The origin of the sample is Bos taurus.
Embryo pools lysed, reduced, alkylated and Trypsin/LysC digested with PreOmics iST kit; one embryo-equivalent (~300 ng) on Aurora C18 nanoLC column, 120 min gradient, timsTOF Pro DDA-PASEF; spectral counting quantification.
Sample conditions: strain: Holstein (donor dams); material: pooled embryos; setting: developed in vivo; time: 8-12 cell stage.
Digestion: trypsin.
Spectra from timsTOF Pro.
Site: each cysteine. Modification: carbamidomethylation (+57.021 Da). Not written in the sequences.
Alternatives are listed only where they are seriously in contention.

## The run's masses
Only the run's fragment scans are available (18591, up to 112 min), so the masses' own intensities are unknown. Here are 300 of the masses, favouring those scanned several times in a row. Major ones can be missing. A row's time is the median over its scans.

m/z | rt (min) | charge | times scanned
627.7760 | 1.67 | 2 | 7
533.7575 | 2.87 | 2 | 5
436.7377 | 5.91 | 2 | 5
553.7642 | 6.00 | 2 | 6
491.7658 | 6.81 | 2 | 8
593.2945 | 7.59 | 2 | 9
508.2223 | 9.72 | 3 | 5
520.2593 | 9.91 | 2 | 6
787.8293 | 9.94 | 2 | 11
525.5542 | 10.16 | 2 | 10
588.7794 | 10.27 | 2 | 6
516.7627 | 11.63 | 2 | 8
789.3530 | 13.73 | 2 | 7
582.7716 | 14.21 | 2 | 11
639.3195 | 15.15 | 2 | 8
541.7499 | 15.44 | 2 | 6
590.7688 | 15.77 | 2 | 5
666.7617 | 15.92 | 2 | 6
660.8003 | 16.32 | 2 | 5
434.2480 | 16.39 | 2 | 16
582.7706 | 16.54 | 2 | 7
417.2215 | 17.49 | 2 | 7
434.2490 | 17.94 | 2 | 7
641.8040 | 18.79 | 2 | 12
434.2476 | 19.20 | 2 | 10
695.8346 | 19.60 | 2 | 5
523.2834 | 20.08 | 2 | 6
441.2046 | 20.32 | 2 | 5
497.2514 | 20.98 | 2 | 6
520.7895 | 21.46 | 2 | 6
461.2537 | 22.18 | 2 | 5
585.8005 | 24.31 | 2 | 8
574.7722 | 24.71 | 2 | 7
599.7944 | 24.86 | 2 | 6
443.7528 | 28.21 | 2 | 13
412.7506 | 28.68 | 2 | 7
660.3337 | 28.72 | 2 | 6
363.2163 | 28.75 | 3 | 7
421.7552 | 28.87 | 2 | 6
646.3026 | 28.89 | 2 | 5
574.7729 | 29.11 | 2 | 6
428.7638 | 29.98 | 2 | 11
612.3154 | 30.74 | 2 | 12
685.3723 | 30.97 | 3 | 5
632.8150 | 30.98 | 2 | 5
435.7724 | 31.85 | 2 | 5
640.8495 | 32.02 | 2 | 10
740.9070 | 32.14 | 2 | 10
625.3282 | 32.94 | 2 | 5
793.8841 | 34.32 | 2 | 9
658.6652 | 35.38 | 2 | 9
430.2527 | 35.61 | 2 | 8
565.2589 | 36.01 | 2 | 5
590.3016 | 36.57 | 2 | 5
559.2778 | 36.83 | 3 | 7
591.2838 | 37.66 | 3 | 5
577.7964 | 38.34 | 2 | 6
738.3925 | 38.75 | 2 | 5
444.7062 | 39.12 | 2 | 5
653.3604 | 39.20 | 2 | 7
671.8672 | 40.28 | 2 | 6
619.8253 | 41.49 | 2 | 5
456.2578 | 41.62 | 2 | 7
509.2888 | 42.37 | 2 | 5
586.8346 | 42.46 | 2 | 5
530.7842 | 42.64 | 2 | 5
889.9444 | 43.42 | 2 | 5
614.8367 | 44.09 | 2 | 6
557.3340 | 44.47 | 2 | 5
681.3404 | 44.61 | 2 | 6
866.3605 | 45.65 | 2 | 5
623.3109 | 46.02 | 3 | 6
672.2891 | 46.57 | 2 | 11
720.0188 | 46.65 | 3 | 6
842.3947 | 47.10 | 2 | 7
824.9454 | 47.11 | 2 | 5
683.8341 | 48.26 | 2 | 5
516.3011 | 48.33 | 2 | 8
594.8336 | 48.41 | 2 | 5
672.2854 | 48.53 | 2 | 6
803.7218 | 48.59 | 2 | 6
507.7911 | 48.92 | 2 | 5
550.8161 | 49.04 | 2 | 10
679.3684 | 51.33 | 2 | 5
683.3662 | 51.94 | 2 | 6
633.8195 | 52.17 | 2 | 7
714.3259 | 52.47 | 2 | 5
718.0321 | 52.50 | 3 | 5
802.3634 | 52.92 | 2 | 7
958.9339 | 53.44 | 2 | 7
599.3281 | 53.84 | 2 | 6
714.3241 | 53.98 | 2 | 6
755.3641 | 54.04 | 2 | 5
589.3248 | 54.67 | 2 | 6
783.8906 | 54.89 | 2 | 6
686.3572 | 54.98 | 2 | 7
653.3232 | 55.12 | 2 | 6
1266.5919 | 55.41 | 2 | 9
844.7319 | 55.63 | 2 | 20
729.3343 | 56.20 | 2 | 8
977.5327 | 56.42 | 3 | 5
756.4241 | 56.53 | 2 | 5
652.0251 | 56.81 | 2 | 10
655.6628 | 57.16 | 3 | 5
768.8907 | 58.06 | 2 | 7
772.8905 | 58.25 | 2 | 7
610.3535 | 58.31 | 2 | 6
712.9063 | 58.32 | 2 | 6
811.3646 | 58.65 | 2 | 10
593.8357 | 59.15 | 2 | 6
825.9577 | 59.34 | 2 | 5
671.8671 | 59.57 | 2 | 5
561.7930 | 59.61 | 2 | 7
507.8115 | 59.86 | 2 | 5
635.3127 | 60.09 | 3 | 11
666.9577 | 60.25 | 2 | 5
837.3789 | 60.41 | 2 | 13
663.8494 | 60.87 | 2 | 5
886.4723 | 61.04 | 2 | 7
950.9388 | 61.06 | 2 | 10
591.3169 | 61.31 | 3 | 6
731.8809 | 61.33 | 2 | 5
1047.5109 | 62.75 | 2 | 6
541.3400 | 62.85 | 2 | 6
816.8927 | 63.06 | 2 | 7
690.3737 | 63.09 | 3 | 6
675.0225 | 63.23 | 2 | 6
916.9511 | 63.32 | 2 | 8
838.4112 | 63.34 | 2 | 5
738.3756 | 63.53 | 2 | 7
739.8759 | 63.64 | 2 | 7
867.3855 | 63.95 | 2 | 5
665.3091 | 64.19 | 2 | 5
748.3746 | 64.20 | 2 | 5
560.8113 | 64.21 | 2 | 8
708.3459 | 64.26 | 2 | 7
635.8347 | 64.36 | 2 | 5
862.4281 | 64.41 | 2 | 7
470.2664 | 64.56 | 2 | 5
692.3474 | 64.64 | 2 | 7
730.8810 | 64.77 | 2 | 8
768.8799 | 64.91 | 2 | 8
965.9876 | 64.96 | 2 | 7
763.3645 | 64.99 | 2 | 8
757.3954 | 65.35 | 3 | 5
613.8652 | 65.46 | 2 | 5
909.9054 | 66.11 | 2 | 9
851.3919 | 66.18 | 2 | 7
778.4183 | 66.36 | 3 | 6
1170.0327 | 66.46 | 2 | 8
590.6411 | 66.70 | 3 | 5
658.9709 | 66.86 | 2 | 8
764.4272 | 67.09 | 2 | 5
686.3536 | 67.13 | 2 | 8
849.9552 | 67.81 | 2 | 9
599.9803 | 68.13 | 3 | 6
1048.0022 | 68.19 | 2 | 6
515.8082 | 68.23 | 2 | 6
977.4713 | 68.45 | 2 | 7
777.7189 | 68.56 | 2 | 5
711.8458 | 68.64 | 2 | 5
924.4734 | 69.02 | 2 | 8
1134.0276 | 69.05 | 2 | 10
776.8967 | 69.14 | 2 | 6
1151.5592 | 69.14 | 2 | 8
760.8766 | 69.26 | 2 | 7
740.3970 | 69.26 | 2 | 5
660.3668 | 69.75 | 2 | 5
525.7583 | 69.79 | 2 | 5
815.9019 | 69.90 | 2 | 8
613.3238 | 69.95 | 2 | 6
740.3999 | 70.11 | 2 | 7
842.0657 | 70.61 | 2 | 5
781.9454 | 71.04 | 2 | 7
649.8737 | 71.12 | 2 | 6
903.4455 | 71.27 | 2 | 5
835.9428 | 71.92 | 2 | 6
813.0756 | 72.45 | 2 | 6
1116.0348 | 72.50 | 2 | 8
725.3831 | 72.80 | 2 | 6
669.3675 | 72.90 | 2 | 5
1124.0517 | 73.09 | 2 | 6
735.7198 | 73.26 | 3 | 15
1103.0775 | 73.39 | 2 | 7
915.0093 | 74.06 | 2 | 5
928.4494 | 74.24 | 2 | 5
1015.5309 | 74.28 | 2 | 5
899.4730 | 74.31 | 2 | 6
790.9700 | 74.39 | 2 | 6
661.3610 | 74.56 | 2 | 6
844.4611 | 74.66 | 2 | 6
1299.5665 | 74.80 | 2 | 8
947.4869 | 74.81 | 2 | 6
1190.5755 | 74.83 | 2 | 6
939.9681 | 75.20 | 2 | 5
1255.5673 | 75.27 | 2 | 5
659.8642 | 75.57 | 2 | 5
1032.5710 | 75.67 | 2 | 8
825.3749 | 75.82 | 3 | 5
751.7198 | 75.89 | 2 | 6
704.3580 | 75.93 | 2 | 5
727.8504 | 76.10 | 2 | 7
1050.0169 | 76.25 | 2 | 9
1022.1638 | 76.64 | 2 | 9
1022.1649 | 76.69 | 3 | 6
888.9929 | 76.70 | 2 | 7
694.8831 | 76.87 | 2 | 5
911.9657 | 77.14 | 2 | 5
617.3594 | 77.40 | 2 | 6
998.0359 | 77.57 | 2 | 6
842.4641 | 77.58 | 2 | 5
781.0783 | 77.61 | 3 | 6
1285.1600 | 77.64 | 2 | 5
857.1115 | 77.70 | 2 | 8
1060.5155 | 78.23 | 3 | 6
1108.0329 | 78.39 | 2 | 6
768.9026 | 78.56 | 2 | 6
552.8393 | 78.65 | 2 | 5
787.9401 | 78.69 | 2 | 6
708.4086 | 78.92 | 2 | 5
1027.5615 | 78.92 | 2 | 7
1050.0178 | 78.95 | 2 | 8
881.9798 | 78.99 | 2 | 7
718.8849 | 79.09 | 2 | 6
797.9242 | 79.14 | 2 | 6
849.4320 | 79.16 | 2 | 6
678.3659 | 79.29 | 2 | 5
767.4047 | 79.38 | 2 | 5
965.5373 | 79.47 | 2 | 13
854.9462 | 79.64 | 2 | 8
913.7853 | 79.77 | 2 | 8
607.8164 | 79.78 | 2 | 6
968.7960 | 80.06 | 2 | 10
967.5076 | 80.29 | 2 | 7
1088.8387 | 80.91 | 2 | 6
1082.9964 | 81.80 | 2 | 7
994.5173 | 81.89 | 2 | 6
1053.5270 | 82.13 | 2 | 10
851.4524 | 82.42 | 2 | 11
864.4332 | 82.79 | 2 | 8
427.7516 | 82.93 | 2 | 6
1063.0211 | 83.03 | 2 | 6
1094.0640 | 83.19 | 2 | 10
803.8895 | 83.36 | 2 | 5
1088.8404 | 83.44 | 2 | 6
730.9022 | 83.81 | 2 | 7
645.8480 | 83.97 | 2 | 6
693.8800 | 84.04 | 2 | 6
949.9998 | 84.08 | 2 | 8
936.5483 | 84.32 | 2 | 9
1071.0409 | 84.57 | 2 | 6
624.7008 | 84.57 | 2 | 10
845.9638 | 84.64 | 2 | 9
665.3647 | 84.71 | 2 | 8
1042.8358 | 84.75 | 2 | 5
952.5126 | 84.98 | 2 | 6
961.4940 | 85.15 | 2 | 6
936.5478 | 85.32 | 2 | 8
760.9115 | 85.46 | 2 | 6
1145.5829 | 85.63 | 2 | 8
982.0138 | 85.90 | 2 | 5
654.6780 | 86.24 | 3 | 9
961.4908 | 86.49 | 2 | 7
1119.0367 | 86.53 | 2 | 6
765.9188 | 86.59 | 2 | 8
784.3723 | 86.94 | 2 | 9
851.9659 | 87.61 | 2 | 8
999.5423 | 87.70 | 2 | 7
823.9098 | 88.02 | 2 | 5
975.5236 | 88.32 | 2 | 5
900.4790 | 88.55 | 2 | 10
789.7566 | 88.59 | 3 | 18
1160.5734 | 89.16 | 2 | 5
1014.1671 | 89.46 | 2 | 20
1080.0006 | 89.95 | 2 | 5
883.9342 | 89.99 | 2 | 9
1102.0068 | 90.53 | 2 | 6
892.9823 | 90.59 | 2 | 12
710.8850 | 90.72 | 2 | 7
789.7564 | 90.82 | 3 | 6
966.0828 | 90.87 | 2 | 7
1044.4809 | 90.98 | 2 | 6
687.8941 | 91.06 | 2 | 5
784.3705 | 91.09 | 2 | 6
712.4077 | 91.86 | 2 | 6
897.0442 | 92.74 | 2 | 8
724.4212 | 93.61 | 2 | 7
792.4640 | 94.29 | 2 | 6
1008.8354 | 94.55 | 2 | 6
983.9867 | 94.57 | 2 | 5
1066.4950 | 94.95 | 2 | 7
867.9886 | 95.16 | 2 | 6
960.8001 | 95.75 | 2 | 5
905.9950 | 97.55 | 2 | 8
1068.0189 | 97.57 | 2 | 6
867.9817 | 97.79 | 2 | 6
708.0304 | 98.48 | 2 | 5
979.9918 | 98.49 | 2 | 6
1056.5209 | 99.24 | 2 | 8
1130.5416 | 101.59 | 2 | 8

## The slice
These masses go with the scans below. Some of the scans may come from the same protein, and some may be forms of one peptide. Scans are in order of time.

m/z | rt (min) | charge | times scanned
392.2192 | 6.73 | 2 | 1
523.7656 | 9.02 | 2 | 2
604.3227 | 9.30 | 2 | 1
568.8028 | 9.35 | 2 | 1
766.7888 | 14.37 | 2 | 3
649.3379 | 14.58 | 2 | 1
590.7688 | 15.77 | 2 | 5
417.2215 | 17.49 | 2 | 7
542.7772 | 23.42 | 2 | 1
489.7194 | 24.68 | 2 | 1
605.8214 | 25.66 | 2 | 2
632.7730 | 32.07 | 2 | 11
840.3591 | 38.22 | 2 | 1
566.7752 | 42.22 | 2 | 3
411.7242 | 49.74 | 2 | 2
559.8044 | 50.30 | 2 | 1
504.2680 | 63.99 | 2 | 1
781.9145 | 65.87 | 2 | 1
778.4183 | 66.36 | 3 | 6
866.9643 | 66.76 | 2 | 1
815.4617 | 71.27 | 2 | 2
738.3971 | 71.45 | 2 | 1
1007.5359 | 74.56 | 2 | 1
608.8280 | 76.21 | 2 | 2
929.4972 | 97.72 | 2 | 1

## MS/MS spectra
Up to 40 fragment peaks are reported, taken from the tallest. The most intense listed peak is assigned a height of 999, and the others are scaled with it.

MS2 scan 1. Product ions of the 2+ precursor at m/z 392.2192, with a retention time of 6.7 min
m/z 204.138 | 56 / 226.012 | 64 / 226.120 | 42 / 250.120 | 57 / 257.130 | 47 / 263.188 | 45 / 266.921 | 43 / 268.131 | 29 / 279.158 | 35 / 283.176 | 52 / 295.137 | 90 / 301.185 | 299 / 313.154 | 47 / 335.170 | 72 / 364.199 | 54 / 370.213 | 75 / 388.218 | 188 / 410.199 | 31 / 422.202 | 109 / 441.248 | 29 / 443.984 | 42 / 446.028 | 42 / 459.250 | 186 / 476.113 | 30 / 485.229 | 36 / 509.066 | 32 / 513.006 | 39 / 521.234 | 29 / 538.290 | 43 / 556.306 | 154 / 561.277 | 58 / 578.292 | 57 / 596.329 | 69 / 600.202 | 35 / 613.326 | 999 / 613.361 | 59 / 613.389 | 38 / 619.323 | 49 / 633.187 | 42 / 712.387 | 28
Possible peptides:
1. AVGPASPGK	99%
Protein: Oviduct-specific glycoprotein (OVGP1, Q28042)
Marked peaks: y7 = 613.326 | y3 = 301.185 | y4 = 388.218 | y5 = 459.250 | y6 = 556.306 | y3-H2O = 283.176 | b8-H2O = 619.323 | y6-H2O = 538.290 | PASPG internal = 410.199 | y5-H2O = 441.248 | y8 = 712.387

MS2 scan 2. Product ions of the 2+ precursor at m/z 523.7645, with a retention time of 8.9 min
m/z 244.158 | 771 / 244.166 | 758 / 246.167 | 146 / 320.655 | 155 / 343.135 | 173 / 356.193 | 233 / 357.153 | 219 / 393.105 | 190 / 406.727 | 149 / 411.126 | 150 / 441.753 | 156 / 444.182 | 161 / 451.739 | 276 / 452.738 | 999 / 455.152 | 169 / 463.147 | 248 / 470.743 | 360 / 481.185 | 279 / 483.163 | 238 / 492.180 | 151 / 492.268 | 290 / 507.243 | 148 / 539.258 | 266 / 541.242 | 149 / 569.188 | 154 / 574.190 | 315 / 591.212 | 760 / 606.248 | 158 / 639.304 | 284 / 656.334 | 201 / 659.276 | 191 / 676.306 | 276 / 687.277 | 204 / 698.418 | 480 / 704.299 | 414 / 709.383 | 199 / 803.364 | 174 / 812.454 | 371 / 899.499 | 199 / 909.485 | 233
Possible peptides:
1. M(+15.99)SNNQIVPK	99%
Protein: Oviduct-specific glycoprotein (OVGP1, Q28042)
Marked peaks: b5 = 591.212 | y2 = 244.166 | y6 = 698.418 | b6 = 704.299 | y7 = 812.454 | b5-NH3 = 574.190 | a6 = 676.306 | NQI internal = 356.193 | b6-NH3 = 687.277 | y8 = 899.499 | b7 = 803.364 | SNNQ internal = 444.182 | y7^2 = 406.727

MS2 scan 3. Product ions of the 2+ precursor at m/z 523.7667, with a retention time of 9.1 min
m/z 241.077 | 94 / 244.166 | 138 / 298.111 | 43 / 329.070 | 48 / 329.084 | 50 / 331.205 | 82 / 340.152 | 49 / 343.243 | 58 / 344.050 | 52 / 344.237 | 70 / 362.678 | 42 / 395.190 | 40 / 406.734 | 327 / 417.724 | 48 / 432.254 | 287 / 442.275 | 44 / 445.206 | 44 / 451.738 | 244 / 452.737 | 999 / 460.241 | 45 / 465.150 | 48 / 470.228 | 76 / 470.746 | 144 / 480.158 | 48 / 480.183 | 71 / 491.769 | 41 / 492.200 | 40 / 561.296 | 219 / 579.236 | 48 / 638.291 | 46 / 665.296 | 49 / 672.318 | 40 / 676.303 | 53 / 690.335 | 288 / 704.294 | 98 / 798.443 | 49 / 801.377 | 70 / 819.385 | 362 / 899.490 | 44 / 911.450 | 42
The same precursor as scan 2 and at about the same time. Recurring here: scan 2's b6, y2, y7^2 and y8.
Possible peptides:
1. M(+15.99)SNNQIVPK	90%
Protein: Oviduct-specific glycoprotein (OVGP1, Q28042)
Marked peaks: y7^2 = 406.734 | y2 = 244.166 | b6 = 704.294 | y8 = 899.490 | p-CH4SO^2 = 491.769

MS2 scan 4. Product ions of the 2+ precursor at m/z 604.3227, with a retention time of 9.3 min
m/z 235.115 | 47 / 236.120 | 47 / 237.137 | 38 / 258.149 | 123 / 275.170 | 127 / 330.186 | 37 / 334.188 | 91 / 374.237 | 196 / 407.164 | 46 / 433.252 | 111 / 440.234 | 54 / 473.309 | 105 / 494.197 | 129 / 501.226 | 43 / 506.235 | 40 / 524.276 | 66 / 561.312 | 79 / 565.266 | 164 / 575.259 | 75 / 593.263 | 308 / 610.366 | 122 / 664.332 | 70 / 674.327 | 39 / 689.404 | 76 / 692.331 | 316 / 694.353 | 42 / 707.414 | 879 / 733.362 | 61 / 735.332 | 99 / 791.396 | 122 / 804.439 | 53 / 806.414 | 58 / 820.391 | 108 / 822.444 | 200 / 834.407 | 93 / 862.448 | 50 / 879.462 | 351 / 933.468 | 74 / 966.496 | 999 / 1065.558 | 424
Possible peptides:
1. AAVSGDPHVVQK	99%
Protein: Oviduct-specific glycoprotein (OVGP1, Q28042)
Marked peaks: y9 = 966.496 | y6 = 707.414 | y10 = 1065.558 | y8 = 879.462 | y7 = 822.444 | y3 = 374.237 | y2 = 275.170 | y5 = 610.366 | PHVV internal = 433.252 | y4 = 473.309 | b8 = 735.332 | b9 = 834.407 | PHV internal = 334.188 | PHVVQ internal = 561.312 | b10 = 933.468 | y10-H2O^2 = 524.276 | a9 = 806.414 | y8^2 = 440.234 | y7-H2O = 804.439 | y8-NH3 = 862.448 | PH internal = 235.115 | GDPH internal = 407.164 | b6 = 501.226

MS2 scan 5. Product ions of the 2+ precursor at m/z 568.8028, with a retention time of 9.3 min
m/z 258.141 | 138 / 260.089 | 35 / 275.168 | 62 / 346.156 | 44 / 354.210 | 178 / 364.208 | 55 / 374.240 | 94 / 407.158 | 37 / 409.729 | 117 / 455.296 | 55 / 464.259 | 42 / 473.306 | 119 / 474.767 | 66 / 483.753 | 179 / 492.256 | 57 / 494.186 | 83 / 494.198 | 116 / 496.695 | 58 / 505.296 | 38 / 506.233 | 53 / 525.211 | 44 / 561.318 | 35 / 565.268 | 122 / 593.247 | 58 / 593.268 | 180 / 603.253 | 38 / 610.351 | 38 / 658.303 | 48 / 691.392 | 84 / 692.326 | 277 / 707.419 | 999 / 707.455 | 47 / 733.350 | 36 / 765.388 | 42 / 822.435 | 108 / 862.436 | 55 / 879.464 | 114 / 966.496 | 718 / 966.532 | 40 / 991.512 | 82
Against scan 4, this peptide measures about 71.04 Da lighter. The peaks in common include that scan's y2, y3, y4, y6, y7, y8 and y9. Moved by the same mass: scan 4's b10 to 862.436 (b9 here).
Possible peptides:
1. AVSGDPHVVQK	99%
Protein: Oviduct-specific glycoprotein (OVGP1, Q28042)
Marked peaks: y6 = 707.419 | y9 = 966.496 | y9^2 = 483.753 | y6^2 = 354.210 | b3 = 258.141 | y4 = 473.306 | y8 = 879.464 | y7 = 822.435 | y3 = 374.240 | y2 = 275.168 | b9 = 862.436 | y4-H2O = 455.296 | HVVQ internal = 464.259

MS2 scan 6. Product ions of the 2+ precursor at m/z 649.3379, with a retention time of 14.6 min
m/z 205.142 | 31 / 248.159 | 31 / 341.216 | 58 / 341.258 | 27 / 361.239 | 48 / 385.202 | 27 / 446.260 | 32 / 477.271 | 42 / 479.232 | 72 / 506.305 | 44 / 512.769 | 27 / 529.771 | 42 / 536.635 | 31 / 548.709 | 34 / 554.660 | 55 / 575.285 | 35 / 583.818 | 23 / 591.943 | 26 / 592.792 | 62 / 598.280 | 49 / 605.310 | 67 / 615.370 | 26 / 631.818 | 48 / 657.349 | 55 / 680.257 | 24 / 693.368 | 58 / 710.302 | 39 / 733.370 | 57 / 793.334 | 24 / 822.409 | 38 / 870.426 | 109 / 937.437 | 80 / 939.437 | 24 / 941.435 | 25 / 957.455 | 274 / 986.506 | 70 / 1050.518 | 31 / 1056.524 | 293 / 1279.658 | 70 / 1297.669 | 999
Possible peptides:
1. LQVSHQEDITK	99%
Protein: Inositol monophosphatase 1 (IMPA1, P20456)
Marked peaks: p = 1297.669 | y9 = 1056.524 | y8 = 957.455 | y7 = 870.426 | b8 = 937.437 | y8^2 = 479.232 | y5 = 605.310 | y10^2 = 592.792 | b3 = 341.216 | b6 = 693.368 | y6 = 733.370 | y3 = 361.239 | b7 = 822.409 | b9 = 1050.518 | y2 = 248.159 | y8-H2O = 939.437

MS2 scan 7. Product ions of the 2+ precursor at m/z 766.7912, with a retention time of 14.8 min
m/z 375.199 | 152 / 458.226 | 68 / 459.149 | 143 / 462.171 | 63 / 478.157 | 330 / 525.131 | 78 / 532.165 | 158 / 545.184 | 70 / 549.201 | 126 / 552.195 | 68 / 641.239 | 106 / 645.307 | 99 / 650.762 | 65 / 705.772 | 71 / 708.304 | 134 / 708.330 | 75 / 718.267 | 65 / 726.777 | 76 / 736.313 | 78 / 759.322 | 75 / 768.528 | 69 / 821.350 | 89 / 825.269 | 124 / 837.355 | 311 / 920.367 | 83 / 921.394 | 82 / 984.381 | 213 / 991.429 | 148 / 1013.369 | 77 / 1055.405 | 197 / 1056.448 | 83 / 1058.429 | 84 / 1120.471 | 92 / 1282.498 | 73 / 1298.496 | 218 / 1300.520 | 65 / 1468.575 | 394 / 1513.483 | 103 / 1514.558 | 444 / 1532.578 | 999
Possible peptides:
1. SMNEAM(+31.99)EWM(+15.99)NNK	25%
2. SM(+31.99)NEAMEWM(+15.99)NNK	15%
3. something unlisted	60%
Positional isomers that this scan does not fully resolve.
Protein: Heat shock 70 kDa protein 4 (HSPA4, E1BBY7), if the peptide is right
Marked peaks for the first candidate: p = 1532.578 | y6 = 837.355 | y3 = 375.199 | y5 = 708.304 | b7 = 825.269 | b4 = 462.171

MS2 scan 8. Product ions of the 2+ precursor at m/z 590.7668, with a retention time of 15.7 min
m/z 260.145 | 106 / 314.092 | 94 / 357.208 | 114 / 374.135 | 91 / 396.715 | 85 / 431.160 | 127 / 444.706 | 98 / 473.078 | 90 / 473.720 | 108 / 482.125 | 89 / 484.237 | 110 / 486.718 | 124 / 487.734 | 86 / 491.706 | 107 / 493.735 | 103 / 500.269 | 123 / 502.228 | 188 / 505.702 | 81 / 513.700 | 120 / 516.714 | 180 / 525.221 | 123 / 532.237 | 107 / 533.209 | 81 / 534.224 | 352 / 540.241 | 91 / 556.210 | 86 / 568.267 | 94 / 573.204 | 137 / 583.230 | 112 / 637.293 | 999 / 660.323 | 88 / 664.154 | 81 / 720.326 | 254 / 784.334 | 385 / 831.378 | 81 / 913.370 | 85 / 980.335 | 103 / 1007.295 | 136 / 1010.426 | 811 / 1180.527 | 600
Possible peptides:
1. IGPEM(+15.99)PTM(+31.99)TR	85%
2. something unlisted	15%
Protein: Oviduct-specific glycoprotein (OVGP1, Q28042)
Marked peaks: y5 = 637.293 | y8 = 1010.426 | p = 1180.527 | y6 = 784.334 | y9^2 = 534.224 | y6-CH4SO = 720.326 | y9-CH4SO^2 = 502.228 | GPEM(+15.99) internal = 431.160 | y9-H2O^2 = 525.221 | y4 = 540.241 | PEM(+15.99) internal = 374.135 | y7 = 913.370

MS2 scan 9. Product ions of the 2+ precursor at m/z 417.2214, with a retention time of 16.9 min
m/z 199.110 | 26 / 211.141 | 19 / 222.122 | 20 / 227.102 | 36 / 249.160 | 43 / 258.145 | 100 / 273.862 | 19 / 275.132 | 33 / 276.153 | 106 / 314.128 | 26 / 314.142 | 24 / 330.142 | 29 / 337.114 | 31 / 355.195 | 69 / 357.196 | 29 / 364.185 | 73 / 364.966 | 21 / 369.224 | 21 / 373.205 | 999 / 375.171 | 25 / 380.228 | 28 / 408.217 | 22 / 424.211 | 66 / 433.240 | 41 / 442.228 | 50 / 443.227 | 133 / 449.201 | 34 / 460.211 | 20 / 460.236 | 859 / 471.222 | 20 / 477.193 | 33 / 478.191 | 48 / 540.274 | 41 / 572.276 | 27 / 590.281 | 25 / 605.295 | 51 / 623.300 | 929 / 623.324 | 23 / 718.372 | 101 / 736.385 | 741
Possible peptides:
1. PIYSPEK	99%
Protein: Protease 1 (P15636, Achromobacter lyticus), a common contaminant
Marked peaks: y3 = 373.205 | y5 = 623.300 | y4 = 460.236 | y6 = 736.385 | b4-H2O = 443.227 | y2 = 276.153 | y6-H2O = 718.372 | y2-H2O = 258.145 | IYS internal = 364.185 | y3-H2O = 355.195 | y5-H2O = 605.295 | y4-H2O = 442.228 | b5-H2O = 540.274 | PE internal = 227.102 | YSPE internal = 477.193 | p-H2O^2 = 408.217 | b2 = 211.141

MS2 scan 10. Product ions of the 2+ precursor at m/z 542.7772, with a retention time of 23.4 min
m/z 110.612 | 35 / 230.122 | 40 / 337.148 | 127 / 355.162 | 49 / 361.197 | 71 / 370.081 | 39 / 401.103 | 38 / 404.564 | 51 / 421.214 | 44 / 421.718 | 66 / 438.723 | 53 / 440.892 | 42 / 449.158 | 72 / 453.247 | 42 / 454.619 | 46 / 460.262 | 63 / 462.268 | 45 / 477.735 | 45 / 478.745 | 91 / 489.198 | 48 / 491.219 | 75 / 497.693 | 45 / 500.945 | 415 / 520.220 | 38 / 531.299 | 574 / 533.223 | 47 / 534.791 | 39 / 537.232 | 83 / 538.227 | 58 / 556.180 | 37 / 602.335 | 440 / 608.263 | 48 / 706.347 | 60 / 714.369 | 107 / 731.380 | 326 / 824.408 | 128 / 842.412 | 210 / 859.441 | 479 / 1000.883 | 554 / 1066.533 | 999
Possible peptides:
1. QPQEAAVWR	99%
Protein: Prenylcysteine oxidase 1-like (PCYOX1L, Q0P5H1)
Marked peaks: y4 = 531.299 | y7 = 859.441 | y5 = 602.335 | y6 = 731.380 | y7-NH3 = 842.412 | b3-NH3 = 337.148 | y8^2 = 478.745 | b5-NH3 = 537.232 | y2 = 361.197 | y3 = 460.262 | b7-H2O = 706.347 | b6-NH3 = 608.263 | y7-H2O^2 = 421.214

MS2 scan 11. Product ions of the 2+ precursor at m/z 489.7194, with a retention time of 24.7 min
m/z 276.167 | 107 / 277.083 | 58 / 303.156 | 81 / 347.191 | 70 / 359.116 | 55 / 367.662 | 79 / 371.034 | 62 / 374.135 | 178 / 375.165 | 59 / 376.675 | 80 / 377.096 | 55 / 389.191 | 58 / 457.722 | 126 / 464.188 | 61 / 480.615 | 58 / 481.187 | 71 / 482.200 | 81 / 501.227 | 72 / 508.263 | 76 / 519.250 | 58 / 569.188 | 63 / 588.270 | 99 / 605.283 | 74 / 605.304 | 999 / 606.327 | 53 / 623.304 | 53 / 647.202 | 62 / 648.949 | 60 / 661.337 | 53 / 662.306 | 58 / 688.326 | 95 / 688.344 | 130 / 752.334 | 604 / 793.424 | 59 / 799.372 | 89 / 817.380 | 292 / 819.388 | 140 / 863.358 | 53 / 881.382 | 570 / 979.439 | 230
Possible peptides:
1. PEM(+15.99)PTMTR	99%
Protein: Oviduct-specific glycoprotein (OVGP1, Q28042)
Marked peaks: y5 = 605.304 | y6 = 752.334 | y7 = 881.382 | y7-CH4SO = 817.380 | b3 = 374.135 | y6-CH4SO = 688.344 | p-CH4SO^2 = 457.722 | y2 = 276.167 | y5-NH3 = 588.270 | y5^2 = 303.156 | y6^2 = 376.675 | y4 = 508.263 | EM(+15.99) internal = 277.083 | y3-H2O = 389.191 | y7-H2O = 863.358

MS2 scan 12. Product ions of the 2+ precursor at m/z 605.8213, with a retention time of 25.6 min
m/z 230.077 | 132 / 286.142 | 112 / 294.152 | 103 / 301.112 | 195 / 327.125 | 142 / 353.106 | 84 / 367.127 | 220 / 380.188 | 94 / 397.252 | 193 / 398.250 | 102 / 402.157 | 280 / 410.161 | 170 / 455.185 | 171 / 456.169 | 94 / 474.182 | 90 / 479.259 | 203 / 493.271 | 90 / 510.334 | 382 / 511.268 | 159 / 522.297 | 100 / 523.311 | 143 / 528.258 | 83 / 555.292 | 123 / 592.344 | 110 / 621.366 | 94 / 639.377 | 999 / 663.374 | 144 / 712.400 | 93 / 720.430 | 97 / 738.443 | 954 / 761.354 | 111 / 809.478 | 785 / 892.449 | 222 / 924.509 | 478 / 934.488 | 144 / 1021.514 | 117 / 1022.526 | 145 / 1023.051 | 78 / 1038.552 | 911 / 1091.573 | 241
Possible peptides:
1. TANDAVELHIK	99%
Protein: Prostaglandin F2 receptor negative regulator (PTGFRN, F1MT41)
Marked peaks: y5 = 639.377 | y6 = 738.443 | y9 = 1038.552 | y7 = 809.478 | y8 = 924.509 | y4 = 510.334 | b4 = 402.157 | y10-H2O = 1091.573 | VELH internal = 479.259 | AND internal = 301.112 | y3 = 397.252 | b5-H2O = 455.185 | y9-NH3^2 = 511.268 | y9-NH3+i = 1022.526 | ND internal = 230.077 | y10^2 = 555.292 | y9-NH3 = 1021.514 | y6-H2O = 720.430 | ELH internal = 380.188 | b5-NH3 = 456.169 | y5-H2O = 621.366 | ELHI internal = 493.271

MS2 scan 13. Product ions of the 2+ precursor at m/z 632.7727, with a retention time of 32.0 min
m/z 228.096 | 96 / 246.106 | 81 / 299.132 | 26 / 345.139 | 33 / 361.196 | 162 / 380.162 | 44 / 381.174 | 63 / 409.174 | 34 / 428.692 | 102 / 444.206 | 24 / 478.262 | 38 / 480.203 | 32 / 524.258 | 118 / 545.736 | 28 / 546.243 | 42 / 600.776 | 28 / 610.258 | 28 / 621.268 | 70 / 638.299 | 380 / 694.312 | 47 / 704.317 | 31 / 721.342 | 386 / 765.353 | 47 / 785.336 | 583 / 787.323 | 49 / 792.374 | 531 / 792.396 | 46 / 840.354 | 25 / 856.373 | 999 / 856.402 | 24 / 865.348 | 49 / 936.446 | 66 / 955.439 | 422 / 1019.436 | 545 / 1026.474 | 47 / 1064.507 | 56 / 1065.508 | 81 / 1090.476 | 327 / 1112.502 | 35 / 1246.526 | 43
Possible peptides:
1. SSAYAM(+15.99)NYWR	99%
Protein: Oviduct-specific glycoprotein (OVGP1, Q28042)
Marked peaks: y6 = 856.373 | y5 = 785.336 | y7 = 1019.436 | y6-CH4SO = 792.374 | y7-CH4SO = 955.439 | y5-CH4SO = 721.342 | y4 = 638.299 | y8 = 1090.476 | y2 = 361.196 | y3 = 524.258 | y6^2 = 428.692 | b3-H2O = 228.096 | b3 = 246.106 | y4-NH3 = 621.268 | a4 = 381.174 | y8-CH4SO = 1026.474 | b4 = 409.174 | b5 = 480.203 | y8^2 = 545.736 | p-CH4SO^2 = 600.776 | b8-CH4SO = 840.354
Apparently also in the isolation window: VTGADVPM(+15.99)PYAK (2+), giving b5 = 444.206 | y4 = 478.262 | y8 = 936.446 | y10 = 1064.507

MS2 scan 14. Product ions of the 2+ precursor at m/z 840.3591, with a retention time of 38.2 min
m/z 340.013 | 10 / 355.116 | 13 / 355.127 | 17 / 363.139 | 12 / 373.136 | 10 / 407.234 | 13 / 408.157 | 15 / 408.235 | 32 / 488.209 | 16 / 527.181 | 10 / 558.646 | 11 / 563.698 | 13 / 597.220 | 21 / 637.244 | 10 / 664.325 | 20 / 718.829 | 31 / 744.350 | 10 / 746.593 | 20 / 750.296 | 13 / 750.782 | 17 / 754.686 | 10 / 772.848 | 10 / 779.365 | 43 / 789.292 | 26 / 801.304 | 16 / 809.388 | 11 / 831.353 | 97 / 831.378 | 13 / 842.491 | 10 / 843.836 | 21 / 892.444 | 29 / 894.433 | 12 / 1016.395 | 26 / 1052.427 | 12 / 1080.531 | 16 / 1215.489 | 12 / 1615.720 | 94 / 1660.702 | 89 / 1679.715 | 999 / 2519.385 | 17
Possible peptides:
1. EDQYDHLDAADM(+15.99)LK	90%
Protein: Heat shock 70 kDa protein 4 (HSPA4, E1BBY7)
Marked peaks: p = 1679.715 | p-H2O^2 = 831.353 | y7 = 779.365 | y8 = 892.444 | b8 = 1016.395 | y6 = 664.325 | b3-H2O = 355.127 | y10-CH4SO = 1080.531 | y3 = 407.234 | b3 = 373.136 | b11^2 = 637.244

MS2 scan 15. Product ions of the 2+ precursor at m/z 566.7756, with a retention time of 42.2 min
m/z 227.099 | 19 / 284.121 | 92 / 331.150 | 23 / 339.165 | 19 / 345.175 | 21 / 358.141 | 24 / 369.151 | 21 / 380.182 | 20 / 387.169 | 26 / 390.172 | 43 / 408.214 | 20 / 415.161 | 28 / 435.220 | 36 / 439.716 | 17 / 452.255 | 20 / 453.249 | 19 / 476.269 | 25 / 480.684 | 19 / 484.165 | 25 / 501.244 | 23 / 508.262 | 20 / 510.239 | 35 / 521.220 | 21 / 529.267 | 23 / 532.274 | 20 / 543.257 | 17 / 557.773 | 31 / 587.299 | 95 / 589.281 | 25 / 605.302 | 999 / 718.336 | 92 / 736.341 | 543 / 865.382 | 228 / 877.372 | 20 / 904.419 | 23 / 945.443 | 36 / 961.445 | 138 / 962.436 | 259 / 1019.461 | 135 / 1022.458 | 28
Relative to scan 8, the neutral mass is about 47.98 Da lighter. Shifted by that mass, divided by the ion's charge: scan 8's y6 to 736.341, y7 to 865.382, y8 to 962.436, y9^2 to 510.239.
Possible peptides:
1. IGPEMPTMTR	99%
Protein: Oviduct-specific glycoprotein (OVGP1, Q28042)
Marked peaks: y5 = 605.302 | y6 = 736.341 | y8 = 962.436 | y7 = 865.382 | y9 = 1019.461 | y5-H2O = 587.299 | GPE internal = 284.121 | y6-H2O = 718.336 | y3-NH3 = 390.172 | y9^2 = 510.239 | p-H2O^2 = 557.773 | GPEM internal = 415.161 | PEM internal = 358.141 | PE internal = 227.099

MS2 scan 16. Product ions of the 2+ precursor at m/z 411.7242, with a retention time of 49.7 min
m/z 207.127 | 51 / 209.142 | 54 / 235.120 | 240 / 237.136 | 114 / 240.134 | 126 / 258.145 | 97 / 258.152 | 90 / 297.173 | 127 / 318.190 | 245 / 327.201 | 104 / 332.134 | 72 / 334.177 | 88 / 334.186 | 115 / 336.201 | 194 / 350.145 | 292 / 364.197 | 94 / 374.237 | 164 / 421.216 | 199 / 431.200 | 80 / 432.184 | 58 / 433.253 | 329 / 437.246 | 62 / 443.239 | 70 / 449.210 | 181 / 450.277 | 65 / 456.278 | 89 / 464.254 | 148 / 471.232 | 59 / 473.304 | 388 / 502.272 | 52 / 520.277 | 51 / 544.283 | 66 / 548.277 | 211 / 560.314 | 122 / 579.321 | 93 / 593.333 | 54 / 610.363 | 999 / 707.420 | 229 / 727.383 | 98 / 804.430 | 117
Against scan 5, the neutral mass is about 314.16 Da lighter. Shared peaks include that scan's y3, y4 and y6. Moved by the same mass: scan 5's b9 to 548.277 (b5 here).
Possible peptides:
1. DPHVVQK	99%
Protein: Oviduct-specific glycoprotein (OVGP1, Q28042)
Marked peaks: y5 = 610.363 | y4 = 473.304 | PHVV internal = 433.253 | b3 = 350.145 | PH internal = 235.120 | y6 = 707.420 | b5 = 548.277 | a4 = 421.216 | HVV internal = 336.201 | b4 = 449.210 | y3 = 374.237 | y5-NH3^2 = 297.173 | PHV internal = 334.186 | VVQ internal = 327.201 | y2-NH3 = 258.145 | y4-NH3 = 456.278 | b4-H2O = 431.200 | b3-H2O = 332.134 | y5-NH3 = 593.333

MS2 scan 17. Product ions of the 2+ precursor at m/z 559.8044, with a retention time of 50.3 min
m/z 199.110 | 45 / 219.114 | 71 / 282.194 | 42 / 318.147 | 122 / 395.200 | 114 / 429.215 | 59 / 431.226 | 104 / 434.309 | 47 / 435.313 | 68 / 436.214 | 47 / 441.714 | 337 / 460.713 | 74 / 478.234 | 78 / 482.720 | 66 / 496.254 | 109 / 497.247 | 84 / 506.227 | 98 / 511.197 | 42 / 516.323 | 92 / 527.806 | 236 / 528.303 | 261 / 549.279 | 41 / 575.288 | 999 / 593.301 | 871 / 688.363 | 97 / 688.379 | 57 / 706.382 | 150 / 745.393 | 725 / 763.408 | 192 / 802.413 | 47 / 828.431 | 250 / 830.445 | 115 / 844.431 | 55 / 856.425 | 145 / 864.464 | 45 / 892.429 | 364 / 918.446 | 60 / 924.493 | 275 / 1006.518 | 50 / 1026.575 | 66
Possible peptides: no peptide assigned

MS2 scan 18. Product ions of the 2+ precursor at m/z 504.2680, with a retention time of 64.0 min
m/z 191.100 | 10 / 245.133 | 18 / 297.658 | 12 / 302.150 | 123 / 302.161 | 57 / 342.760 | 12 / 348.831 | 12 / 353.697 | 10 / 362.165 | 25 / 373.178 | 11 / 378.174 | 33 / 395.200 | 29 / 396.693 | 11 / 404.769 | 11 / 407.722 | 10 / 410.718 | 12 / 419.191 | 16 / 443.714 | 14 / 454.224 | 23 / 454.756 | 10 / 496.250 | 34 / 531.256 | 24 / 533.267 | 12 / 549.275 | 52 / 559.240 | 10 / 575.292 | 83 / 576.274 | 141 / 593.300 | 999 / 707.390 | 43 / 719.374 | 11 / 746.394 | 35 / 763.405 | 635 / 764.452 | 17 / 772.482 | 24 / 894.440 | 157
Possible peptides:
1. LMGLPTYGR	99%
Protein: Oviduct-specific glycoprotein (OVGP1, Q28042)
Marked peaks: y5 = 593.300 | y7 = 763.405 | y8 = 894.440 | y5-NH3 = 576.274 | b3 = 302.150 | y5-H2O = 575.292 | y4 = 496.250 | y3-NH3 = 378.174 | y3 = 395.200 | b2 = 245.133 | PTYG internal = 419.191 | y6^2 = 353.697

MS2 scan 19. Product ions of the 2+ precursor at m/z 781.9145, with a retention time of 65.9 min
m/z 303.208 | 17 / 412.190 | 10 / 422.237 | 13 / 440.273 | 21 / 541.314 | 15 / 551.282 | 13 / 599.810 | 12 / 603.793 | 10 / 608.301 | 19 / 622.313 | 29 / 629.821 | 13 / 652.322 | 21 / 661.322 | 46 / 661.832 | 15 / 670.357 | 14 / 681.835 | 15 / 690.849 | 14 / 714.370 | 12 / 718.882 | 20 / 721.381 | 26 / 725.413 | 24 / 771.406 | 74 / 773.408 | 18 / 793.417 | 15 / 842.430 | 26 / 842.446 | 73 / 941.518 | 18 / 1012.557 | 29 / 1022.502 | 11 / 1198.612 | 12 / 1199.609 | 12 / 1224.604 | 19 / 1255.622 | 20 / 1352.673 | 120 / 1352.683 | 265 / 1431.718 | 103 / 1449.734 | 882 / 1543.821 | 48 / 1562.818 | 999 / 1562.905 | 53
Possible peptides:
1. LPPGGEAVATETHRK	99%
Protein: Oviduct-specific glycoprotein (OVGP1, Q28042)
Marked peaks: p = 1562.818 | y14 = 1449.734 | y13 = 1352.683 | y14-H2O = 1431.718 | y6 = 771.406 | y7 = 842.446 | y9 = 1012.557 | b7 = 622.313 | b8 = 721.381 | y3 = 440.273 | y12 = 1255.622 | p-NH3^2 = 773.408 | y8 = 941.518 | y2 = 303.208 | y4 = 541.314 | y5 = 670.357 | b5 = 422.237 | b6 = 551.282 | y11+i = 1199.609 | y11^2 = 599.810 | y11 = 1198.612 | b11 = 1022.502

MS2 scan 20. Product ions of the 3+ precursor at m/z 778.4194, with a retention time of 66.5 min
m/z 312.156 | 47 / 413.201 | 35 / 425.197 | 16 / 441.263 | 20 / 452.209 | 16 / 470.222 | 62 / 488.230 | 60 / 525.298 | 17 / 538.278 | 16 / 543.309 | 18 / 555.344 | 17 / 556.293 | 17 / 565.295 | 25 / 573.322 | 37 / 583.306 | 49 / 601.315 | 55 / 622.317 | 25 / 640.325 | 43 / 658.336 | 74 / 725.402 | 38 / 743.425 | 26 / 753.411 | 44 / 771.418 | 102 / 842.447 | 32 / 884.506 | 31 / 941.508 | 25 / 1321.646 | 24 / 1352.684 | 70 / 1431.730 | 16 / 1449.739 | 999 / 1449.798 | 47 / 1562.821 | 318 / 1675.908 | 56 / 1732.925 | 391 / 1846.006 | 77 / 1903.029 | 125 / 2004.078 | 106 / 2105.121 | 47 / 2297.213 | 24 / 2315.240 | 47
Relative to scan 19, the neutral mass is about 770.42 Da heavier. Recurring here: scan 19's y7, y8, y13 and y14.
Possible peptides:
1. DLTTGLGILPPGGEAVATETHRK	99%
Protein: Oviduct-specific glycoprotein (OVGP1, Q28042)
Marked peaks: y14 = 1449.739 | y17 = 1732.925 | b17 = 1562.821 | y19 = 1903.029 | y20 = 2004.078 | b8 = 771.418 | y18 = 1846.006 | b7 = 658.336 | y13 = 1352.684 | b5-H2O = 470.222 | b5 = 488.230 | y16 = 1675.908 | b6 = 601.315 | b6-H2O = 583.306 | b3-H2O = 312.156 | y21 = 2105.121 | b8-H2O = 753.411 | b7-H2O = 640.325 | a6 = 573.322 | b4-H2O = 413.201 | y7 = 842.447 | b9 = 884.506 | a8 = 743.425 | y8 = 941.508 | y14-H2O = 1431.730

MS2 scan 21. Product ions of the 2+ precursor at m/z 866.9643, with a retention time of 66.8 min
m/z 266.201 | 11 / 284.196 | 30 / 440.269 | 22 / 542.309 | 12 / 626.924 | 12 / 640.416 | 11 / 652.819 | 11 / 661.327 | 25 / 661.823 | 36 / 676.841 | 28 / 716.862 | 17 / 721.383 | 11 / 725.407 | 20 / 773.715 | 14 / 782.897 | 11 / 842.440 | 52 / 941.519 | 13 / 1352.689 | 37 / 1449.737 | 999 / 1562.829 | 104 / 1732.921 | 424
Against scan 19, this peptide measures about 170.10 Da heavier. The peaks in common include scan 19's y3, y7, y8, y13 and y14. Moved by the same mass: scan 19's b6 to 721.383 (b8 here).
Possible peptides:
1. GILPPGGEAVATETHRK	90%
Protein: Oviduct-specific glycoprotein (OVGP1, Q28042)
Marked peaks: y14 = 1449.737 | p = 1732.921 | y15 = 1562.829 | y7 = 842.440 | y13 = 1352.689 | b3 = 284.196 | y13^2 = 676.841 | y3 = 440.269 | y14-NH3^2 = 716.862 | y8 = 941.519 | b8 = 721.383

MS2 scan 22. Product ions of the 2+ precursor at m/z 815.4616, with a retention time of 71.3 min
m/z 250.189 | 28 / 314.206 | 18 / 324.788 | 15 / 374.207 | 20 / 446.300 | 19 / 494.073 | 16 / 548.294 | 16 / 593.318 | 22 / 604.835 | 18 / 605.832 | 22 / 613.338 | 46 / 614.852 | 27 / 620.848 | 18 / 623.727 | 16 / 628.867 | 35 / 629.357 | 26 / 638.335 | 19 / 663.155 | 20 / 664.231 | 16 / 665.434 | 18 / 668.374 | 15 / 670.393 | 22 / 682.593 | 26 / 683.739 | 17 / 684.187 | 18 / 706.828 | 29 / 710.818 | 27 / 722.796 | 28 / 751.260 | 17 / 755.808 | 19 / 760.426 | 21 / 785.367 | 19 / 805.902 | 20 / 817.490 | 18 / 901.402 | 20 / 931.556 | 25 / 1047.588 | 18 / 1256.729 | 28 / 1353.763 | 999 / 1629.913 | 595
Possible peptides:
1. LYPPLDTIRDVSLK	90%
Protein: Malic enzyme (ME1, B8YB77)
Marked peaks: y12 = 1353.763 | y11^2 = 628.867 | y11 = 1256.729 | y8 = 931.556 | b3 = 374.207 | y4 = 446.300 | y12-H2O^2 = 668.374

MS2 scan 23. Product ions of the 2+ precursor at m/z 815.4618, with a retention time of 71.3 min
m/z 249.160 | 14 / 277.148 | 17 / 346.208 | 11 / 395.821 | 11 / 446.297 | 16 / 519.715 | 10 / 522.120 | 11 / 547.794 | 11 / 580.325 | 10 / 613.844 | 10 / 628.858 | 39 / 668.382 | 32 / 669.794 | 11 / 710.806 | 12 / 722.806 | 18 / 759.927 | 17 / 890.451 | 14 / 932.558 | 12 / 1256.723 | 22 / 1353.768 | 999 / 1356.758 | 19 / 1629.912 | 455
Same precursor as scan 22 and at about the same time. Shared peaks include that scan's y4, y11, y11^2 and y12.
Possible peptides:
1. LYPPLDTIRDVSLK	60%
2. something unlisted	40%
Protein: Malic enzyme (ME1, B8YB77), if the peptide is right
Marked peaks: y12 = 1353.768 | p = 1629.912 | y11^2 = 628.858 | y12-H2O^2 = 668.382 | y11 = 1256.723 | y4 = 446.297 | a2 = 249.160 | a3 = 346.208

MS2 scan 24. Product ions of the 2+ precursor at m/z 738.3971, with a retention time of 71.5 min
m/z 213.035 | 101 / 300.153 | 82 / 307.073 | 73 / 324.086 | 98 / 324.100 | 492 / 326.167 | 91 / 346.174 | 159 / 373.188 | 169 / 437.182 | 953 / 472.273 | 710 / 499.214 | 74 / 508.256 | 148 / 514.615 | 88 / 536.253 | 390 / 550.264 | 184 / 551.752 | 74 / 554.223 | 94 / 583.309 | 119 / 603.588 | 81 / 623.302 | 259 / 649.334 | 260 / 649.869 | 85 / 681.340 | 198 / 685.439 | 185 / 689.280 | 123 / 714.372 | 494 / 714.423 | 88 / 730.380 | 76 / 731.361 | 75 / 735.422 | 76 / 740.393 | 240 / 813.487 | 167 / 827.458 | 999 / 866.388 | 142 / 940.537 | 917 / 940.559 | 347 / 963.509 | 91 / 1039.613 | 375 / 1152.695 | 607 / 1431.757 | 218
Possible peptides:
1. YCLVILNQPLDK	99%
Protein: Thiamine pyrophosphokinase 1 (TPK1, Q5E9T4)
Marked peaks: y7 = 827.458 | b3 = 437.182 | y8 = 940.537 | y4 = 472.273 | y10 = 1152.695 | y6 = 714.372 | b2 = 324.100 | b4 = 536.253 | y9 = 1039.613 | b5 = 649.334 | CLV internal = 373.188 | a4 = 508.256 | y5-NH3 = 583.309 | PLD internal = 326.167

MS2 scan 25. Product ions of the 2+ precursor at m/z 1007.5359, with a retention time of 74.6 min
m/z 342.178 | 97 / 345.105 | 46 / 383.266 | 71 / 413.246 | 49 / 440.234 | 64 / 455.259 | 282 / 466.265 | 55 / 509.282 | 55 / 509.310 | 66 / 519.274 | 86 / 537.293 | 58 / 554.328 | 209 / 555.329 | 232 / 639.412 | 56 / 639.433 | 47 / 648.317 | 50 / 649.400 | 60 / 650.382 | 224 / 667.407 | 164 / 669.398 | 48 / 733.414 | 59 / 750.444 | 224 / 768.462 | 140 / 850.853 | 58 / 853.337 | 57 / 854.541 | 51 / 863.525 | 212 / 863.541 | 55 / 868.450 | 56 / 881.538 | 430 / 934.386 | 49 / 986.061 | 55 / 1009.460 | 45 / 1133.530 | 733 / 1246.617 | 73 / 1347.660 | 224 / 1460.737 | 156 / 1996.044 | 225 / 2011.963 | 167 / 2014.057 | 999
Possible peptides:
1. IAGNVVITLPTDTAELDGSK	90%
Protein: KIAA0319 like (KIAA0319L, A0AAA9SJ57)
Marked peaks: p = 2014.057 | y11 = 1133.530 | b9 = 881.538 | b5 = 455.259 | b8-H2O = 750.444 | b7-NH3 = 650.382 | y13 = 1347.660 | b6 = 554.328 | b7 = 667.407 | y14 = 1460.737 | b8 = 768.462 | AGNV internal = 342.178 | y5 = 519.274 | y12 = 1246.617 | b7-H2O = 649.400 | b6-NH3 = 537.293 | a7 = 639.412 | b9-H2O = 863.541 | y6 = 648.317

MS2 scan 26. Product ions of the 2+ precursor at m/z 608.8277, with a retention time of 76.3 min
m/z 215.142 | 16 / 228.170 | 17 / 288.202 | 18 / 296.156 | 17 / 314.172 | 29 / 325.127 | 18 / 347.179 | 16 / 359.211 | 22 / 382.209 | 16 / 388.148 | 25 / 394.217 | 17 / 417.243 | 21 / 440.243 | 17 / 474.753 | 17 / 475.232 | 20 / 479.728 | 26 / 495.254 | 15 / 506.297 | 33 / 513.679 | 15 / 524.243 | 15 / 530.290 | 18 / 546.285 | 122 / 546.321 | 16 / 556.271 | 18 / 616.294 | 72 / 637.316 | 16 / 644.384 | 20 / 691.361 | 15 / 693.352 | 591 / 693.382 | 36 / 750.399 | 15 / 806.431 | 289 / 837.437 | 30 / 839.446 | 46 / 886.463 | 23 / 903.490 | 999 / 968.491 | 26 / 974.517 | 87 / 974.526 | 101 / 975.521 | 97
Possible peptides:
1. ELAPLFEELR	99%
Protein: Ragulator complex protein LAMTOR3 (LAMTOR3, Q17QQ1)
Marked peaks: y7 = 903.490 | y5 = 693.352 | y6 = 806.431 | y4 = 546.285 | y8 = 974.526 | y8+i = 975.521 | PLFEE internal = 616.294 | b5-H2O = 506.297 | b3 = 314.172 | y7-NH3 = 886.463 | y3 = 417.243 | y2 = 288.202 | b3-H2O = 296.156 | a2 = 215.142 | y5^2 = 347.179

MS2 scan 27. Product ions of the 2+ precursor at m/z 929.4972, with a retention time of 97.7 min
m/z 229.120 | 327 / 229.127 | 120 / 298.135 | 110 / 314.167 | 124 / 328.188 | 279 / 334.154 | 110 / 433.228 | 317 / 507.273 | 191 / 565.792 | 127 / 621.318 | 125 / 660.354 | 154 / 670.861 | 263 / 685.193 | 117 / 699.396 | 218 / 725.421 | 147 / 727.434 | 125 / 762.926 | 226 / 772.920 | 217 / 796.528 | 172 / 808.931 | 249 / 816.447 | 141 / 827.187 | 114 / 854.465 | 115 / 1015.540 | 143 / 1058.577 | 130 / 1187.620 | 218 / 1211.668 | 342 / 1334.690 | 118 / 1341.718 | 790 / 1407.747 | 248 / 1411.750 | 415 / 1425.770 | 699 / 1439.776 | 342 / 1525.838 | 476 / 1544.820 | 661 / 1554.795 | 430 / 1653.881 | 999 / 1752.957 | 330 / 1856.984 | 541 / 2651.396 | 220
Relative to scan 26, this peptide measures about 641.34 Da heavier. Shared peaks include scan 26's b3. Moved by the same mass: that scan's y3 to 1058.577 (y9 here), y4 to 1187.620 (y10 here), y5 to 1334.690 (y11 here), y7 to 1544.820 (y13 here).
Possible peptides:
1. ELAPLFEELRQVVEVS	99%
Protein: Ragulator complex protein LAMTOR3 (LAMTOR3, Q17QQ1)
Marked peaks: b14 = 1653.881 | b12 = 1425.770 | y13 = 1544.820 | b15 = 1752.957 | VE internal = 229.120 | y4 = 433.228 | VVE internal = 328.188 | b12-H2O = 1407.747 | b13^2 = 762.926 | y10 = 1187.620 | y13^2 = 772.920 | y6 = 660.354 | y7 = 816.447 | y9 = 1058.577 | b3 = 314.167 | y11 = 1334.690

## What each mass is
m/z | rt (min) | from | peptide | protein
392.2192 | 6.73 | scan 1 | AVGPASPGK | OVGP1
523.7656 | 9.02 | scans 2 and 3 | M(+15.99)SNNQIVPK | OVGP1
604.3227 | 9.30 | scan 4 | AAVSGDPHVVQK | OVGP1
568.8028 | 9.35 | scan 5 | AVSGDPHVVQK | OVGP1
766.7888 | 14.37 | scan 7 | SMNEAM(+31.99)EWM(+15.99)NNK (only a guess) | HSPA4, if the peptide is right
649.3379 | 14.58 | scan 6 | LQVSHQEDITK | IMPA1
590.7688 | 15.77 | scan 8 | IGPEM(+15.99)PTM(+31.99)TR | OVGP1
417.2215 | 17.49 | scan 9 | PIYSPEK | Protease 1 (P15636) of Achromobacter lyticus, a contaminant
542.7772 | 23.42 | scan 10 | QPQEAAVWR | PCYOX1L
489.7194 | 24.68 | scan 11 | PEM(+15.99)PTMTR | OVGP1
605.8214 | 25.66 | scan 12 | TANDAVELHIK | PTGFRN
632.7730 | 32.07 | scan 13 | SSAYAM(+15.99)NYWR | OVGP1
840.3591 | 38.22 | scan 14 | EDQYDHLDAADM(+15.99)LK | HSPA4
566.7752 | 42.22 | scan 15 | IGPEMPTMTR | OVGP1
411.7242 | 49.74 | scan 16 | DPHVVQK | OVGP1
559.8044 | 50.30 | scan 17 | not assigned | -
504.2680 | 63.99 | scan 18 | LMGLPTYGR | OVGP1
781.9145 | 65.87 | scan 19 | LPPGGEAVATETHRK | OVGP1
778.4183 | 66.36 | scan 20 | DLTTGLGILPPGGEAVATETHRK | OVGP1
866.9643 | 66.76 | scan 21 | GILPPGGEAVATETHRK | OVGP1
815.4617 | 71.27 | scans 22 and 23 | LYPPLDTIRDVSLK | ME1
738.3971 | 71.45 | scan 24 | YCLVILNQPLDK | TPK1
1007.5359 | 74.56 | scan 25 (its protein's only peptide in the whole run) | IAGNVVITLPTDTAELDGSK | KIAA0319 like (A0AAA9SJ57) (rests on one peptide)
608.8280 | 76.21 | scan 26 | ELAPLFEELR | LAMTOR3
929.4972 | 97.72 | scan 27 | ELAPLFEELRQVVEVS | LAMTOR3

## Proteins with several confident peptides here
- Scans 1, 2, 3, 4, 5, 8, 11, 13, 15, 16, 18, 19, 20 and 21: 12 peptides of Oviduct-specific glycoprotein (OVGP1, Q28042). These scans cover residues 58-66, 180-191, 235-244, 254-262, 278-286 and 403-435 of its 537 residues.
- Scans 26 and 27: 2 peptides of Ragulator complex protein LAMTOR3 (LAMTOR3, Q17QQ1). These scans cover residues 109-124 of its 124 residues.